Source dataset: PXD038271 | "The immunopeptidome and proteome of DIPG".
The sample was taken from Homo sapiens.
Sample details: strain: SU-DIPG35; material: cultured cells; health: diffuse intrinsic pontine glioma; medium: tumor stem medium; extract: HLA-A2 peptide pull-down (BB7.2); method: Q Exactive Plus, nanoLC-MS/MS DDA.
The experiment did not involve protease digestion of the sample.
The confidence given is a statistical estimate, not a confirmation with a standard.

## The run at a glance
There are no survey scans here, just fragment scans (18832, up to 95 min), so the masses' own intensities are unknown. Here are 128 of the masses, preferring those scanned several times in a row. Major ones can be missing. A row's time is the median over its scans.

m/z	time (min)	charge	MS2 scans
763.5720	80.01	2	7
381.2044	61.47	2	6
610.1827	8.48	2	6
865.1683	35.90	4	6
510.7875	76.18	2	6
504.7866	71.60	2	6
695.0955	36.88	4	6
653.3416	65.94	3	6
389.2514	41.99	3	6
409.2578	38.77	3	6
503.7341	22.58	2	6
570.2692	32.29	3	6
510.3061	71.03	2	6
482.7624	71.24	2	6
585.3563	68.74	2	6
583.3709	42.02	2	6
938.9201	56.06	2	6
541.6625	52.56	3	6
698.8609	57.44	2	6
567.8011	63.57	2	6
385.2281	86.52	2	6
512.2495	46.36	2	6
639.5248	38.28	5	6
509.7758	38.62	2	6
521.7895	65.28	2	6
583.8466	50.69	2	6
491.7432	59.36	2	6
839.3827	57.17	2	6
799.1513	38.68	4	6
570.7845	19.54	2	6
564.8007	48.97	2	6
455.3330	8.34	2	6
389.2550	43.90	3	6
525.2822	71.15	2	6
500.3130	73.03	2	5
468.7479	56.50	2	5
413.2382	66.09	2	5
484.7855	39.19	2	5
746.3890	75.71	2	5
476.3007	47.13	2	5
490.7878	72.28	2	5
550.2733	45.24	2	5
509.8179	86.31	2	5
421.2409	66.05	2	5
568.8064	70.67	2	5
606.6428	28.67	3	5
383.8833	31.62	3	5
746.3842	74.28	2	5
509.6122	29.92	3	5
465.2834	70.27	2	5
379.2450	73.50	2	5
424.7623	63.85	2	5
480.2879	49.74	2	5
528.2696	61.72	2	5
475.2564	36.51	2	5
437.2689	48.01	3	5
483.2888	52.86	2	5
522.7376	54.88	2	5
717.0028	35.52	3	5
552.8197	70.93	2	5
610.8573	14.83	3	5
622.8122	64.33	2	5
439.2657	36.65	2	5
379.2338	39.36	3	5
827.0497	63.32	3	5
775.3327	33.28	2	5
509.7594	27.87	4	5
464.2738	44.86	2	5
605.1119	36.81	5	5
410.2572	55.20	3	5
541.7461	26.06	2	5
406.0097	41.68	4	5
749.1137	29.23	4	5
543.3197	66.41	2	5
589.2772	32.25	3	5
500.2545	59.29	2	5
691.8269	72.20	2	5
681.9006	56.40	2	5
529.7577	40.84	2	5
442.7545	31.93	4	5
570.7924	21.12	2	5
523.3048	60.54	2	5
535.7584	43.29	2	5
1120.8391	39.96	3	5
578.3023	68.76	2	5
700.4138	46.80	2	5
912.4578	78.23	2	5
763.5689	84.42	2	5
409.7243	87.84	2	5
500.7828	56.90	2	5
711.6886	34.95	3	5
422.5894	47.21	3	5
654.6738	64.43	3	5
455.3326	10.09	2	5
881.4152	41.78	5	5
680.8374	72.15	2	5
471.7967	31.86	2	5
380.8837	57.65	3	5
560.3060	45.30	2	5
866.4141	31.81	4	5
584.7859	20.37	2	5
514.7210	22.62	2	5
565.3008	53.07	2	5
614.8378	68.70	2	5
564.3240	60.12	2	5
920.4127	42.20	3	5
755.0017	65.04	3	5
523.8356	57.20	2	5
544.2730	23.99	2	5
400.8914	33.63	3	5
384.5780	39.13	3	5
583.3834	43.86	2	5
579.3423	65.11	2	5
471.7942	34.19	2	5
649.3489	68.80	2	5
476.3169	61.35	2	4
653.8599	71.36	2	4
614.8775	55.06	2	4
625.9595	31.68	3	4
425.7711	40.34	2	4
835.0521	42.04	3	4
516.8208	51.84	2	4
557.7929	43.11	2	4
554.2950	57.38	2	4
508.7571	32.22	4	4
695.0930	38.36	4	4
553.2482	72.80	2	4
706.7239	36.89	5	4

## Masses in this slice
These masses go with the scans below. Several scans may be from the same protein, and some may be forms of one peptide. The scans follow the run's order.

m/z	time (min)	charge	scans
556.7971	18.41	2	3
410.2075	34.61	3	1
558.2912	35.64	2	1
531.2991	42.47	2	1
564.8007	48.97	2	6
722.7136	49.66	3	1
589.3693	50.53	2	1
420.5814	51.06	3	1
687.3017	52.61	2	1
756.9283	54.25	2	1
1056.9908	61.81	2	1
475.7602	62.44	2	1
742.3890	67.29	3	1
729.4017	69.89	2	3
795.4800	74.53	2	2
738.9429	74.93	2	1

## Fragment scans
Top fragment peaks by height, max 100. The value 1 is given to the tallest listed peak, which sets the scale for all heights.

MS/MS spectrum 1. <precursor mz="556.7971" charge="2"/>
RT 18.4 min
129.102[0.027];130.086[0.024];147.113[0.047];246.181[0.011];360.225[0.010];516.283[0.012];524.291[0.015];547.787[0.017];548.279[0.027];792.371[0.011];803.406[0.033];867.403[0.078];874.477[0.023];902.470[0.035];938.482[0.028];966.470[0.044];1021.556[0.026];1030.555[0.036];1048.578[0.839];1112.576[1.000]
Peaks accounted for:
  147.113 y1 +K
  246.181 y2 +V
  360.225 y4 +GG
  129.102 y1-18
  130.086 y1-17
  938.482 y9-18
  547.787 parent-18^2
  548.279 parent-17^2
Assignment: RRHSSEGGVK - 90%

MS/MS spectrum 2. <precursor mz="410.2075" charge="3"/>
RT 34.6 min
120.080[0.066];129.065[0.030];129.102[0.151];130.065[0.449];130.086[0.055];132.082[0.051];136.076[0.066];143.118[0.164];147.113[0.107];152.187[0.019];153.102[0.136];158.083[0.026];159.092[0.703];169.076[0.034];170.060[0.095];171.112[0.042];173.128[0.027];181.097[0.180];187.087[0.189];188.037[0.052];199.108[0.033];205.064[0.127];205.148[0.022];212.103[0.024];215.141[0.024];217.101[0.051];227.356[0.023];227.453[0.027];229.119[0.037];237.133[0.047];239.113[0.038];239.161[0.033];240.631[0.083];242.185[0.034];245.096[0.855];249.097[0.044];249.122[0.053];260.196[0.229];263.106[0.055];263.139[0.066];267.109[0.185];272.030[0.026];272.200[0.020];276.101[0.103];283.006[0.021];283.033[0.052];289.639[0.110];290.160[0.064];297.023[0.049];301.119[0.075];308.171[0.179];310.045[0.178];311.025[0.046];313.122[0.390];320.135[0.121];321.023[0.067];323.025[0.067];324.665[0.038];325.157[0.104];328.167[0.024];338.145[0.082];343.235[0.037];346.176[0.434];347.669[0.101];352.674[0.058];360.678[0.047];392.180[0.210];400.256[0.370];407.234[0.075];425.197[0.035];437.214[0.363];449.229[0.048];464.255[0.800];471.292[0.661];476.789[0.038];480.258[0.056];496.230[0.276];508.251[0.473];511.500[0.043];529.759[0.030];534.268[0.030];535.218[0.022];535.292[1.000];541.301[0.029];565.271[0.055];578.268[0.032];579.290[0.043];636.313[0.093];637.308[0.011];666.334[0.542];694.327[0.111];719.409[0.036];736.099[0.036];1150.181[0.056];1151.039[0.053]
Peaks accounted for:
  147.113 y1 +K
  260.196 y2 +L
  407.234 y3 +M(+15.99)
  464.255 y4 +G
  535.292 y5 +A
  529.759 y9^2
  579.290 y10^2 +V
  171.112 b2 +AV
  308.171 b3 +H
  437.214 b4 +E
  508.251 b5 +A
  694.327 b6 +W
  347.669 b6^2
  129.102 y1-18
  130.086 y1-17
  242.185 y2-18
  343.235 y3-64
  400.256 y4-64
  471.292 y5-64
  352.674 y6-17^2
  153.102 b2-18
  290.160 b3-18
  143.118 a2
  480.258 a5
  666.334 a6
  276.101 int AGM(+15.99)
  320.135 int HEA-18
  338.145 int HEA
  159.092 W immonium
Assignment: AVHEAWAGM(+15.99)LK - 99%

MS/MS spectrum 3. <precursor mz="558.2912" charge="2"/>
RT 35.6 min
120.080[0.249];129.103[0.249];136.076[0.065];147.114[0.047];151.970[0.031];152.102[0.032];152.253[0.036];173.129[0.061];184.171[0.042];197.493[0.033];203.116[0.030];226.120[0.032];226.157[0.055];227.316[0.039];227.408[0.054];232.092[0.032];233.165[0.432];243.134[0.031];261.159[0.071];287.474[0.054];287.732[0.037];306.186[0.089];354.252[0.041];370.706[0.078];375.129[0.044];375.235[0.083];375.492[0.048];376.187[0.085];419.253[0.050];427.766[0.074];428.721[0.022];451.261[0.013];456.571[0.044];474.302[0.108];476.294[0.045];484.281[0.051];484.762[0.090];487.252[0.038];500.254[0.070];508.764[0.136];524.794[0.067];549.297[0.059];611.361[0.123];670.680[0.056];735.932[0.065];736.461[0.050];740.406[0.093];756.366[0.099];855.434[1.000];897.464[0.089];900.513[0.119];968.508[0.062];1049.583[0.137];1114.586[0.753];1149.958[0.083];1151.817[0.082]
Peaks accounted for:
  375.235 y3 +TRV
  474.302 y4 +V
  611.361 y5 +H
  306.186 y5^2
  740.406 y6 +E
  370.706 y6^2
  855.434 y7 +D
  968.508 y8 +I
  484.762 y8^2
  261.159 b2 +FI
  376.187 b3 +D
  233.165 a2
  549.297 parent-18^2
  120.080 F immonium
Assignment: FIDEHVTRV - 99%

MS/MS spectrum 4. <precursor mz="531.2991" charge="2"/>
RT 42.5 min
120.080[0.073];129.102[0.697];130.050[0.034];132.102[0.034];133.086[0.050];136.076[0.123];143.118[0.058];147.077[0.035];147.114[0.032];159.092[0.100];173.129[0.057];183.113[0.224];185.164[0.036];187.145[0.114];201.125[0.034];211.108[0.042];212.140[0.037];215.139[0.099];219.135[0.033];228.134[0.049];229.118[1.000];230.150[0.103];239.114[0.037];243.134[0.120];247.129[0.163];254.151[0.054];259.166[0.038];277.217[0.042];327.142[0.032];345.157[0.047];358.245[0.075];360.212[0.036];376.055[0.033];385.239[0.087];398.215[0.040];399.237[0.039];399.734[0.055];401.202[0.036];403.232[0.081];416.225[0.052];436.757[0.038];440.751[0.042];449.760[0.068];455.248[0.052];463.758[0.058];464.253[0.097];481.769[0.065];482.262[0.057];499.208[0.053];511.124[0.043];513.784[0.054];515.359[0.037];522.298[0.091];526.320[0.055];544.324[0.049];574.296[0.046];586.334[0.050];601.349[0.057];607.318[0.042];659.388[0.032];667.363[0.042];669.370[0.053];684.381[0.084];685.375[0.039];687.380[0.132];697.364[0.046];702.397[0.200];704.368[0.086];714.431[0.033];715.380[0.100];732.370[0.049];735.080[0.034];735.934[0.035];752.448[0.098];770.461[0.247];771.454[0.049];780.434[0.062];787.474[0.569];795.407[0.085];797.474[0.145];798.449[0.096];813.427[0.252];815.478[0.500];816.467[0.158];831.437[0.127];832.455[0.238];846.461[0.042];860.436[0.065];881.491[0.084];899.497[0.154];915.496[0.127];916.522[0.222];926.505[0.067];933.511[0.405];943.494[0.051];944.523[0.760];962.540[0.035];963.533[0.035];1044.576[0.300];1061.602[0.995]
Peaks accounted for:
  247.129 y2 +EV
  360.212 y3 +I
  704.368 y6 +WGT
  832.455 y7 +K
  933.511 y8 +T
  230.150 b2 +KT
  358.245 b3 +K
  544.324 b4 +W
  601.349 b5 +G
  702.397 b6 +T
  815.478 b7 +I
  944.523 b8 +E
  229.118 y2-18
  915.496 y8-18
  212.140 b2-18
  526.320 b4-18
  684.381 b6-18
  685.375 b6-17
  797.474 b7-18
  798.449 b7-17
  399.237 b7-18^2
  399.734 b7-17^2
  926.505 b8-18
  463.758 b8-18^2
  464.253 b8-17^2
  916.522 a8
  522.298 parent-18^2
  1061.602 parent
  345.157 int WGT
  401.202 int GTIE
  159.092 W immonium
Assignment: KTKWGTIEV - 99%

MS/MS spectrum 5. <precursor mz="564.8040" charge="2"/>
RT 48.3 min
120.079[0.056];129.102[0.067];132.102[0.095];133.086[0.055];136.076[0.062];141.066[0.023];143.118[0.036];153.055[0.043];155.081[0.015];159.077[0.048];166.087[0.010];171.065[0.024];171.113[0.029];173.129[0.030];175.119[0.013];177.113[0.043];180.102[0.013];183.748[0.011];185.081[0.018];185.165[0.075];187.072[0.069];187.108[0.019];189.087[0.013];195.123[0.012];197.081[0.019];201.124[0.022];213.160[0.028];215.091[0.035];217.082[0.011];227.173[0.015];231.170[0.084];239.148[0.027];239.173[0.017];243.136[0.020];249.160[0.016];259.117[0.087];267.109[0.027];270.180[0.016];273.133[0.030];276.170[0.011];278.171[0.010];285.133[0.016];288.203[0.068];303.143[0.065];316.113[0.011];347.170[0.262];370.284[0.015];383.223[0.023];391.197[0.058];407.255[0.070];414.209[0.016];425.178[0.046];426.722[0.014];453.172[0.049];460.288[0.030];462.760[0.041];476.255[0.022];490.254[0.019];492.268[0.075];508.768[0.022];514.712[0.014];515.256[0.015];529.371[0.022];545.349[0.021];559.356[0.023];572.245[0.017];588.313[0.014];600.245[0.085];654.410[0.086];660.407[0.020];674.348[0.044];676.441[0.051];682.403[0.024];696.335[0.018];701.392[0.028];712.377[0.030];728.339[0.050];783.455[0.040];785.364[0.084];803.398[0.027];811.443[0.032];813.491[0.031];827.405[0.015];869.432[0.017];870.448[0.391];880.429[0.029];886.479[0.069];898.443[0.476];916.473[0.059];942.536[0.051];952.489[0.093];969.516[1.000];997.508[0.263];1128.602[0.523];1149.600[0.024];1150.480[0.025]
Peaks accounted for:
  132.102 y1 +L
  231.170 y2 +V
  529.371 y5 +KGL
  676.441 y6 +F
  813.491 y7 +H
  407.255 y7^2
  942.536 y8 +E
  187.072 b2 +GE
  316.113 b3 +E
  453.172 b4 +H
  600.245 b5 +F
  728.339 b6 +K
  785.364 b7 +G
  898.443 b8 +L
  997.508 b9 +V
  213.160 y2-18
  462.760 y8-18^2
  880.429 b8-18
  490.254 b9-18^2
  159.077 a2
  425.178 a4
  572.245 a5
  870.448 a8
  969.516 a9
  1128.602 parent
  270.180 int GLV
  120.079 F immonium
Assignment: GEEHFKGLVL - 99%

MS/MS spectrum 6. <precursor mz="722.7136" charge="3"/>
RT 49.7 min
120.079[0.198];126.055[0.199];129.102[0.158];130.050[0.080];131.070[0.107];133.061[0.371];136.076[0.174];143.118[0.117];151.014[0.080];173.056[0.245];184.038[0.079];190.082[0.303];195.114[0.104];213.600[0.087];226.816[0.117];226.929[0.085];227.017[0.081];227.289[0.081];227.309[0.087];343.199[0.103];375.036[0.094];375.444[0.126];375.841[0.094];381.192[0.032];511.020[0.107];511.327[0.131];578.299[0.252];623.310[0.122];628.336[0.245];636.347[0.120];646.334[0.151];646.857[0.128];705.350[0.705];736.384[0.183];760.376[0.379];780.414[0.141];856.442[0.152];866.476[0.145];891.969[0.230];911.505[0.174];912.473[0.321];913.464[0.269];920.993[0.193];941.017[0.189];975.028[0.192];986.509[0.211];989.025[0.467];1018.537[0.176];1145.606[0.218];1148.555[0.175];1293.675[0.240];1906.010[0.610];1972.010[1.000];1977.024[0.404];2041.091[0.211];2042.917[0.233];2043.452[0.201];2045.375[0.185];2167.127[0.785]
Peaks accounted for:
  133.061 y1 +N
  190.082 y2 +G
  1293.675 y15
  1972.010 y21
  986.509 y21^2
  195.114 b2 +PP
  760.376 b7
  578.299 b12^2
  1906.010 b20
  989.025 b21^2 +A
  173.056 y2-17
  120.079 F immonium
Assignment: PPPPSFHLGGPAVGPRGNLGAGN - 90%

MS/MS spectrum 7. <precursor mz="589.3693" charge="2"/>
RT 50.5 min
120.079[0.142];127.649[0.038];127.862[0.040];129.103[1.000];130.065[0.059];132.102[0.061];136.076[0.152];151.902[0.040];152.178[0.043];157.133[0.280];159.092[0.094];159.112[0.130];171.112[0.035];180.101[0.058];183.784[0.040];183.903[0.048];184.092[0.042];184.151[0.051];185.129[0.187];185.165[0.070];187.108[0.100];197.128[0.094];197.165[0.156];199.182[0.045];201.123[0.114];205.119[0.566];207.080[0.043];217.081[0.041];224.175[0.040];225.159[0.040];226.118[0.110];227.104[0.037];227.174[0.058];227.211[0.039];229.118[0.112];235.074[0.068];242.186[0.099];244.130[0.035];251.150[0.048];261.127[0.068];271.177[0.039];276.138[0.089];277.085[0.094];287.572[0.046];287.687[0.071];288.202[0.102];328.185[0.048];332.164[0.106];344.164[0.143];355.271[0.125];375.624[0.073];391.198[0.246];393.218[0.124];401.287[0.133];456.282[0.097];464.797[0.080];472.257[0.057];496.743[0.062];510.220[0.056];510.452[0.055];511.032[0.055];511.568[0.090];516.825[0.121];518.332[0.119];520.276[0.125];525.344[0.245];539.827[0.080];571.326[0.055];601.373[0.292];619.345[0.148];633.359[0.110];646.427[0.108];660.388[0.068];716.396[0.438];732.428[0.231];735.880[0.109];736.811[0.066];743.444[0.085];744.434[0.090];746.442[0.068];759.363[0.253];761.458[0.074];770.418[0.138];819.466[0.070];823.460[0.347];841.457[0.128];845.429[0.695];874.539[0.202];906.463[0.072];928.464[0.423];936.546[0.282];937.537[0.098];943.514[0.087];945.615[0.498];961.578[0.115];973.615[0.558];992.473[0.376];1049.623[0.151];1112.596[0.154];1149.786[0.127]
Peaks accounted for:
  205.119 y2 +SV
  660.388 y6
  823.460 y7 +Y
  936.546 y8 +I
  1049.623 y9 +L
  242.186 b2 +KL
  355.271 b3 +I
  518.332 b4 +Y
  646.427 b5 +K
  761.458 b6 +D
  874.539 b7 +L
  973.615 b8 +V
  187.108 y2-18
  224.175 b2-18
  225.159 b2-17
  743.444 b6-18
  744.434 b6-17
  945.615 a8
  328.185 int DLV
  456.282 int KDLV
  520.276 int IYKD
  136.076 Y immonium
Assignment: KLIYKDLVSV - 99%

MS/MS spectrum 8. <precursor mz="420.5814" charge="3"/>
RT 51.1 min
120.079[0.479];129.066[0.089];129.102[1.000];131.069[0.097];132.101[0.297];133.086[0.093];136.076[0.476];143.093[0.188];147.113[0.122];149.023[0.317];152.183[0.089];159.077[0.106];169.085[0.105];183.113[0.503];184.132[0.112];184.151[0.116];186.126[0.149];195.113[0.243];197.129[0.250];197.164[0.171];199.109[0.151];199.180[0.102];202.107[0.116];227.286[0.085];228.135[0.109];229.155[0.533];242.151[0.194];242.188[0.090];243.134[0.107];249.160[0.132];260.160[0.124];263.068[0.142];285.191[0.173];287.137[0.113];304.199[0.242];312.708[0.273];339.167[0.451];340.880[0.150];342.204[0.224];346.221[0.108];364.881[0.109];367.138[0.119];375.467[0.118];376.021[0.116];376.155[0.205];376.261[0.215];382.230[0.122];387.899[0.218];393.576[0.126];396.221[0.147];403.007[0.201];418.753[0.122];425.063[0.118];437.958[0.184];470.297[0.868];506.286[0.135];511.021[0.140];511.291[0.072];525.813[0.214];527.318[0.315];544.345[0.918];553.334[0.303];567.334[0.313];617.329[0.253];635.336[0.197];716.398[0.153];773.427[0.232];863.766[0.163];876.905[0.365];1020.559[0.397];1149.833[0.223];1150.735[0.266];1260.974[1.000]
Peaks accounted for:
  132.101 y1 +I
  260.160 y2 +Q
  544.345 y5 +GKV
  242.188 b2 +KL
  470.297 b4 +LD
  617.329 b5 +M(+15.99)
  716.398 b6 +V
  773.427 b7 +G
  242.151 y2-18
  243.134 y2-17
  342.204 y3-17
  527.318 y5-17
  553.334 b5-64
  285.191 int VGK
  376.155 int LDM(+15.99)
Assignment: KLLDM(+15.99)VGKVQI - 99%

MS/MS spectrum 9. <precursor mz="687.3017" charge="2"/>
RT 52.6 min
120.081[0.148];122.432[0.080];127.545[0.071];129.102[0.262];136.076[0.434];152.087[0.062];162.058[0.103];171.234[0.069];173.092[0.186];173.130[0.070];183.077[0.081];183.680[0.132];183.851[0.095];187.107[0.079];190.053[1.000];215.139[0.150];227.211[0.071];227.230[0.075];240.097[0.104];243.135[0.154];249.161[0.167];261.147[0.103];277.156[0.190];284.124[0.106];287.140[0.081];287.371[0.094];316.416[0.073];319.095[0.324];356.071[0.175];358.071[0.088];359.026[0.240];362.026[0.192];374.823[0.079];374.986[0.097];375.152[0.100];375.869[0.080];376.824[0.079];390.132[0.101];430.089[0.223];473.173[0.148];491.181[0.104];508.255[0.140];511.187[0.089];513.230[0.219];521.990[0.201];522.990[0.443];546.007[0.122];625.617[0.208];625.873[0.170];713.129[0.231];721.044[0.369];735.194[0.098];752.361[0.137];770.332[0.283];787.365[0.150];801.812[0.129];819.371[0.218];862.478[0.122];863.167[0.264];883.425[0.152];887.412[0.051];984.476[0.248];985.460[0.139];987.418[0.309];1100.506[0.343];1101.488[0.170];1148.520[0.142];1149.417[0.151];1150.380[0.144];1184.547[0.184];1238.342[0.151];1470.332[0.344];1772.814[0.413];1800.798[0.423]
Peaks accounted for:
  513.230 y4
  770.332 y6 +EQ
  883.425 y7 +L
  1184.547 y10 +EAT
  190.053 b1 +(+42.01)-M(+15.99)
  319.095 b2 +E
  390.132 b3 +A
  491.181 b4 +T
  473.173 b4-18
  162.058 a1
  508.255 int LEQH
Assignment: (+42.01)-M(+15.99)EATLEQHLED - 99%

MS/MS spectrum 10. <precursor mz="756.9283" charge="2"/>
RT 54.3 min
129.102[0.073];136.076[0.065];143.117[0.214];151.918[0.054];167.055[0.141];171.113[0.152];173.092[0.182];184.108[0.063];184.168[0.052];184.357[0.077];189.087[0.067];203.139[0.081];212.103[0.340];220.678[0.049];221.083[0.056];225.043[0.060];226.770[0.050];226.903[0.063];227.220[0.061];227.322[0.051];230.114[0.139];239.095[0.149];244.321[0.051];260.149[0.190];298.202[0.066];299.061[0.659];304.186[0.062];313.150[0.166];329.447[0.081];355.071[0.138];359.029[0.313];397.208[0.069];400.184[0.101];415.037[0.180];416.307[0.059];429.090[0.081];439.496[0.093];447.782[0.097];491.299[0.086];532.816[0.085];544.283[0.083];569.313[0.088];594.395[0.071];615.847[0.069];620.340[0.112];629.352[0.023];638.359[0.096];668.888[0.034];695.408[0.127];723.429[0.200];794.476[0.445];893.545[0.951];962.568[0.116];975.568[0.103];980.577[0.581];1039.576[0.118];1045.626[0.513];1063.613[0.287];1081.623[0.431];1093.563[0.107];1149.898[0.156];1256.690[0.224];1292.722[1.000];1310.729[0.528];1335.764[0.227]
Peaks accounted for:
  203.139 y2 +AL
  304.186 y3 +T
  171.113 b2 +AV
  695.408 b7
  794.476 b8 +V
  893.545 b9 +V
  980.577 b10 +S
  1081.623 b11 +T
  1310.729 b13 +QT
  962.568 b10-18
  1063.613 b11-18
  1292.722 b13-18
  143.117 a2
  173.092 int TA
  189.087 int ST
  212.103 int TQ-18
  230.114 int TQ
Assignment: AVEGPKLVVSTQTAL - 99%

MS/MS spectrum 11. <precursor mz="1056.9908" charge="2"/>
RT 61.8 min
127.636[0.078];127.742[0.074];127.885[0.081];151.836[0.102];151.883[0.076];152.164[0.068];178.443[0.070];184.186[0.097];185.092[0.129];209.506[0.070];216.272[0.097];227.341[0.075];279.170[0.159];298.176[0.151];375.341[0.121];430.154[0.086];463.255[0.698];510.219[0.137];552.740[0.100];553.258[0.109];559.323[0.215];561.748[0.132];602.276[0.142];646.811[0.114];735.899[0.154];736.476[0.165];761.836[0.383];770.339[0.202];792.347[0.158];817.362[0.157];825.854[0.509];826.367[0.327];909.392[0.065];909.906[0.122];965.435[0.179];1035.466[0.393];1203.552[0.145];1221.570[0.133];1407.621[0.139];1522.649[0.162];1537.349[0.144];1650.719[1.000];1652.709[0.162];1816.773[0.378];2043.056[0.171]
Peaks accounted for:
  279.170 y2 +IF
  463.255 y4 +PS
  792.347 b7
  1035.466 b10 +TAA
  561.748 b11^2 +S
  1221.570 b12 +V
  646.811 b13^2 +A
  1407.621 b14 +D
  1522.649 b15 +D
  761.836 b15^2
  1650.719 b16 +Q
  825.854 b16^2
  552.740 b11-18^2
  1203.552 b12-18
  602.276 b12-18^2
  817.362 b16-17^2
  1816.773 b18-18
  909.392 b18-17^2
  965.435 b19-18^2
  185.092 int PS
  298.176 int PSI
  430.154 int ADDQ
Assignment: (+42.01)-AEHGAHFTAASVADDQPSIF - 90%

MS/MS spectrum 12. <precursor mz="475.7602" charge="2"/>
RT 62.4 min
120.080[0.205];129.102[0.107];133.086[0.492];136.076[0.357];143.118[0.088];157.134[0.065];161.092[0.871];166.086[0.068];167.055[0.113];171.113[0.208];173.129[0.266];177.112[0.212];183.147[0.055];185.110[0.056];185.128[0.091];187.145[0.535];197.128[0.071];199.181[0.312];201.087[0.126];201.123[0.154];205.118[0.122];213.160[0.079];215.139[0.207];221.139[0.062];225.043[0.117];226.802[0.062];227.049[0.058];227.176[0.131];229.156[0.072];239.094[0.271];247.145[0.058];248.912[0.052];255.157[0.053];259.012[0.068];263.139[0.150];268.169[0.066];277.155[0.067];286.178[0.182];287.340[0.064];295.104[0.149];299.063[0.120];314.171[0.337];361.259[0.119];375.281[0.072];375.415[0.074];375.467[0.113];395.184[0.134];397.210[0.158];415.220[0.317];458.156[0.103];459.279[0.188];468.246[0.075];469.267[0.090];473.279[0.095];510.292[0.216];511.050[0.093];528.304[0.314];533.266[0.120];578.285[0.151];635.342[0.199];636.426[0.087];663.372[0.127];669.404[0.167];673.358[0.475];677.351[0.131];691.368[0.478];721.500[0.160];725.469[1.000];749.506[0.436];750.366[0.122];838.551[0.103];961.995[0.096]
Peaks accounted for:
  161.092 y2 +AA
  215.139 b2 +TL
  286.178 b3 +A
  415.220 b4 +E
  528.304 b5 +I
  691.368 b6 +Y
  197.128 b2-18
  268.169 b3-18
  397.210 b4-18
  510.292 b5-18
  673.358 b6-18
  187.145 a2
  663.372 a6
  314.171 int LAE
  136.076 Y immonium
Assignment: TLAEIYVAA - 99%

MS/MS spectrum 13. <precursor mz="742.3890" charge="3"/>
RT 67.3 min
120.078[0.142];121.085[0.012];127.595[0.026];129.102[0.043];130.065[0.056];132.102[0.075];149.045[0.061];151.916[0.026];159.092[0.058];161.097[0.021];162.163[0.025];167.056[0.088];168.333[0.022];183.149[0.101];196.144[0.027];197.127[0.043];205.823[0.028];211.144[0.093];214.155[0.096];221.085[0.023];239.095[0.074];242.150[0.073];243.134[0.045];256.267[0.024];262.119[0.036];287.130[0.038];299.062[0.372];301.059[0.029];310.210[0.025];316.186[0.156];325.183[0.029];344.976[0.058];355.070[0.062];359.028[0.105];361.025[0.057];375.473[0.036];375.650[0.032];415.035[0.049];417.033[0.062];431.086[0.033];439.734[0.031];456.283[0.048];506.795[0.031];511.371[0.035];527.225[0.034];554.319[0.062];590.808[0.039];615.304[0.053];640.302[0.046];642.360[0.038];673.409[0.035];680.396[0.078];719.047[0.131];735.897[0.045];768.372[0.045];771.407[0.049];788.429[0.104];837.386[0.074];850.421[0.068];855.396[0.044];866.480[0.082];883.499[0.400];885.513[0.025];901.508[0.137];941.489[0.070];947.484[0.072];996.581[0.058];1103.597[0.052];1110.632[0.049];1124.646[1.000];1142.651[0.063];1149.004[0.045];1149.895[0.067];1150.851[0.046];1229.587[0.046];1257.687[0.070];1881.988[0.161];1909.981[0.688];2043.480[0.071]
Peaks accounted for:
  316.186 y3 +PLS
  883.499 y9
  996.581 y10 +I
  1110.632 y11 +N
  1257.687 y12 +F
  527.225 b5
  640.302 b6 +L
  768.372 b7 +Q
  855.396 b8 +S
  1229.587 b11 +IFN
  615.304 b11^2
  850.421 b16^2
  1909.981 b18 +PL
  866.480 y9-17
  837.386 b8-18
  1881.988 a18
  120.078 F immonium
Assignment: TSSHNLQSIFNIGSRGPLPLS - 99%

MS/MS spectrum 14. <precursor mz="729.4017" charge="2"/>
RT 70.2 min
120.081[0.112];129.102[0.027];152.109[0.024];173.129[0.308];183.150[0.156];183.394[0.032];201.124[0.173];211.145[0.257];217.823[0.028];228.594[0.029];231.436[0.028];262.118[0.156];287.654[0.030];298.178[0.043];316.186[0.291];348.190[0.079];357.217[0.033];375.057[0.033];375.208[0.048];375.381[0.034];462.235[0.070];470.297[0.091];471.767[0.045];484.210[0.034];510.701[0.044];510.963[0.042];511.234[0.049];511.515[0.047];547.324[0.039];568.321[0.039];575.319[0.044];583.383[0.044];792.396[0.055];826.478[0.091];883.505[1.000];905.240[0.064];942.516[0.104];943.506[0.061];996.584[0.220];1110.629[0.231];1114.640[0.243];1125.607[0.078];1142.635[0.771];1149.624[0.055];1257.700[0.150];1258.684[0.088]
Compared with scan 13, this peptide measures about 767.36 Da lighter. Recurring here: scan 13's y3, y9, y10, y11 and y12. Shifted by that mass: that scan's b11 to 462.235 (b4 here), b18 to 1142.635 (b11 here).
Peaks accounted for:
  316.186 y3 +PLS
  826.478 y8
  883.505 y9 +G
  996.584 y10 +I
  1110.629 y11 +N
  1257.700 y12 +F
  201.124 b2 +SI
  348.190 b3 +F
  462.235 b4 +N
  575.319 b5 +I
  1142.635 b11
  298.178 y3-18
  1125.607 b11-17
  173.129 a2
  547.324 a5
  1114.640 a11
  183.150 int PL-28
  211.145 int PL
  262.118 int FN
  120.081 F immonium
Assignment: SIFNIGSRGPLPLS - 90%

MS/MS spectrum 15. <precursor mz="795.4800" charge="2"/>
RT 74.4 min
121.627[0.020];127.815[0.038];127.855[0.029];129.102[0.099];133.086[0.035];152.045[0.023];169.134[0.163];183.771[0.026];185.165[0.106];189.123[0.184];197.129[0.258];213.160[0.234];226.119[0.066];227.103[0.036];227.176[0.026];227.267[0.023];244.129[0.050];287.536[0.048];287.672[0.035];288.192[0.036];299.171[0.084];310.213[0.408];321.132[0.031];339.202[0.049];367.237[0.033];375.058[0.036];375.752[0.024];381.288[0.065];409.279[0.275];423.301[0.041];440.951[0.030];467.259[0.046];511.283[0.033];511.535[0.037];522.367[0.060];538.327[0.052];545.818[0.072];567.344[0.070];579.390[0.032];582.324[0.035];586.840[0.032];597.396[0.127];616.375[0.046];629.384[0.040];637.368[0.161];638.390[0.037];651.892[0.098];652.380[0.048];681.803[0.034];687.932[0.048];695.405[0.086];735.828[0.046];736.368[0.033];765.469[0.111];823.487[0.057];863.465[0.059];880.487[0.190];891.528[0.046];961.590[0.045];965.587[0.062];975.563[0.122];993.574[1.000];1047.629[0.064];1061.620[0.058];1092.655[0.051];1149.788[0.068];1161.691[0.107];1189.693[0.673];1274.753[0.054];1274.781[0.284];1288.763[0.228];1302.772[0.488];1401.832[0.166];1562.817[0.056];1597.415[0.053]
Peaks accounted for:
  189.123 y2 +LG
  288.192 y3 +V
  597.396 y6 +PVL
  582.324 b5
  695.405 b6 +L
  880.487 b8 +QG
  993.574 b9 +I
  545.818 b10^2 +P
  1189.693 b11 +V
  1302.772 b12 +L
  651.892 b12^2
  339.202 b3-18
  863.465 b8-17
  975.563 b9-18
  586.840 b11-17^2
  1161.691 a11
  1274.781 a12
  169.134 int PV-28
  185.165 int VL-28
  197.129 int PV
  213.160 int VL
  226.119 int PQ
  244.129 int DK
  299.171 int LQG
  310.213 int IPV
  367.237 int GIPV
  409.279 int PVLV
  467.259 int PQLQ
  522.367 int PVLVL
  637.368 int PQLQGI
Assignment: LDKPQLQGIPVLVLG - 99%

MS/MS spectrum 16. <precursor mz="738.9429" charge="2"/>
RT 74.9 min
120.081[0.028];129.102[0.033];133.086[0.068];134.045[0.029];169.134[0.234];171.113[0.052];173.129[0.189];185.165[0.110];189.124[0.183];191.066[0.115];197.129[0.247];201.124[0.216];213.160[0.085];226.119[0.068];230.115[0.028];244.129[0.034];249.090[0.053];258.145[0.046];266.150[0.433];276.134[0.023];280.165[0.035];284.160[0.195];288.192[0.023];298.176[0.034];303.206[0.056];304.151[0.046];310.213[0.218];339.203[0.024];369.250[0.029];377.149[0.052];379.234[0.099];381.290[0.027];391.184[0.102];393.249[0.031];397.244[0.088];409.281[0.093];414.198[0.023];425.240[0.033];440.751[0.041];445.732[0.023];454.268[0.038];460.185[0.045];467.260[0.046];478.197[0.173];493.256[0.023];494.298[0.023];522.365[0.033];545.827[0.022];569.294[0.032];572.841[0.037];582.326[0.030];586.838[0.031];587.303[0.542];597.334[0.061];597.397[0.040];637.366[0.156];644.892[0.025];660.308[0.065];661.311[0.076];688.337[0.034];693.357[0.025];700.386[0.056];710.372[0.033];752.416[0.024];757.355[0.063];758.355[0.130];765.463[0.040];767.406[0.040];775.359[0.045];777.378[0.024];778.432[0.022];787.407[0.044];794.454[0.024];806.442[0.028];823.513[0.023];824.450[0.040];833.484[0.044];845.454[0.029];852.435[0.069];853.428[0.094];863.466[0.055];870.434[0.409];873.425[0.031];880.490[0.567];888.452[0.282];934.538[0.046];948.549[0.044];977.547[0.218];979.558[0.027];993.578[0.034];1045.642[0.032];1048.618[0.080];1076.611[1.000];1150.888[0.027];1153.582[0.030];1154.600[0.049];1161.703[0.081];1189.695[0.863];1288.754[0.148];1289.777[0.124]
Against scan 15, this peptide measures about 113.07 Da lighter. Recurring here: scan 15's y2, y3 and y6. Shifted by that mass: scan 15's b6 to 582.326 (b5 here), b8 to 767.406 (b7 here), b9 to 880.490 (b8 here), b11 to 1076.611 (b10 here), b12 to 1189.695 (b11 here).
Peaks accounted for:
  189.124 y2 +LG
  288.192 y3 +V
  597.397 y6 +PVL
  244.129 b2 +DK
  582.326 b5 +PQL
  767.406 b7 +QG
  880.490 b8 +I
  440.751 b8^2
  977.547 b9 +P
  1076.611 b10 +V
  1189.695 b11 +L
  1288.754 b12 +V
  644.892 b12^2
  171.113 y2-18
  226.119 b2-18
  693.357 b6-17
  863.466 b8-17
  586.838 b11-17^2
  1048.618 a10
  1161.703 a11
  310.213 int IPV
  339.203 int PQL
  409.281 int PVLV
  467.260 int PQLQ
  522.365 int PVLVL
  637.366 int PQLQGI
Assignment: DKPQLQGIPVLVLG - 98%

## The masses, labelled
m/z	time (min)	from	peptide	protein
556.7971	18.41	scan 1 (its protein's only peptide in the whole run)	RRHSSEGGVK	THEMIS2 (rests on one peptide)
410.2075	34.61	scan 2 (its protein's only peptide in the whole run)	AVHEAWAGM(+15.99)LK	CNPY4 (rests on one peptide)
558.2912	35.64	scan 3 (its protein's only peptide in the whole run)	FIDEHVTRV	IGLON5 (rests on one peptide)
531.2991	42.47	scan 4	KTKWGTIEV	SEPTIN9
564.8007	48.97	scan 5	GEEHFKGLVL	ALB of Bos taurus, a contaminant
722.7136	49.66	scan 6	PPPPSFHLGGPAVGPRGNLGAGN	MATR3
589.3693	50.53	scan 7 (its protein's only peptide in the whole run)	KLIYKDLVSV	CFAP300 (rests on one peptide)
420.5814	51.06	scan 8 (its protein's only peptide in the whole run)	KLLDM(+15.99)VGKVQI	RHEB (rests on one peptide)
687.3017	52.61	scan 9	(+42.01)-M(+15.99)EATLEQHLED	LAMTOR5
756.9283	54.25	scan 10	AVEGPKLVVSTQTAL	ALB of Bos taurus, a contaminant
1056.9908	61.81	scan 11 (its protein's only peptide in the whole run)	(+42.01)-AEHGAHFTAASVADDQPSIF	PEX12 (rests on one peptide)
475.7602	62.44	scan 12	TLAEIYVAA	SREBF1
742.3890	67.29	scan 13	TSSHNLQSIFNIGSRGPLPLS	MATR3
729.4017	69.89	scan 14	SIFNIGSRGPLPLS	MATR3
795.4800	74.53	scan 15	LDKPQLQGIPVLVLG	ARL8B (or a close relative)
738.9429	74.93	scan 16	DKPQLQGIPVLVLG	ARL8B (or a close relative)

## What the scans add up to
- Scans 5 and 10: 2 peptides of Albumin (ALB, P02769, Bos taurus), a common contaminant. These scans cover residues 39-48 and 592-606 of its 607 residues.
- Scans 6, 13 and 14: 3 peptides of Matrin-3 (MATR3, P43243). These scans cover residues 78-98 and 358-380 of its 847 residues.
- Scans 15 and 16: 2 peptides of ADP-ribosylation factor-like protein 8B (ARL8B, Q9NVJ2). These scans cover residues 115-129 of its 186 residues. Each could also come from a close relative.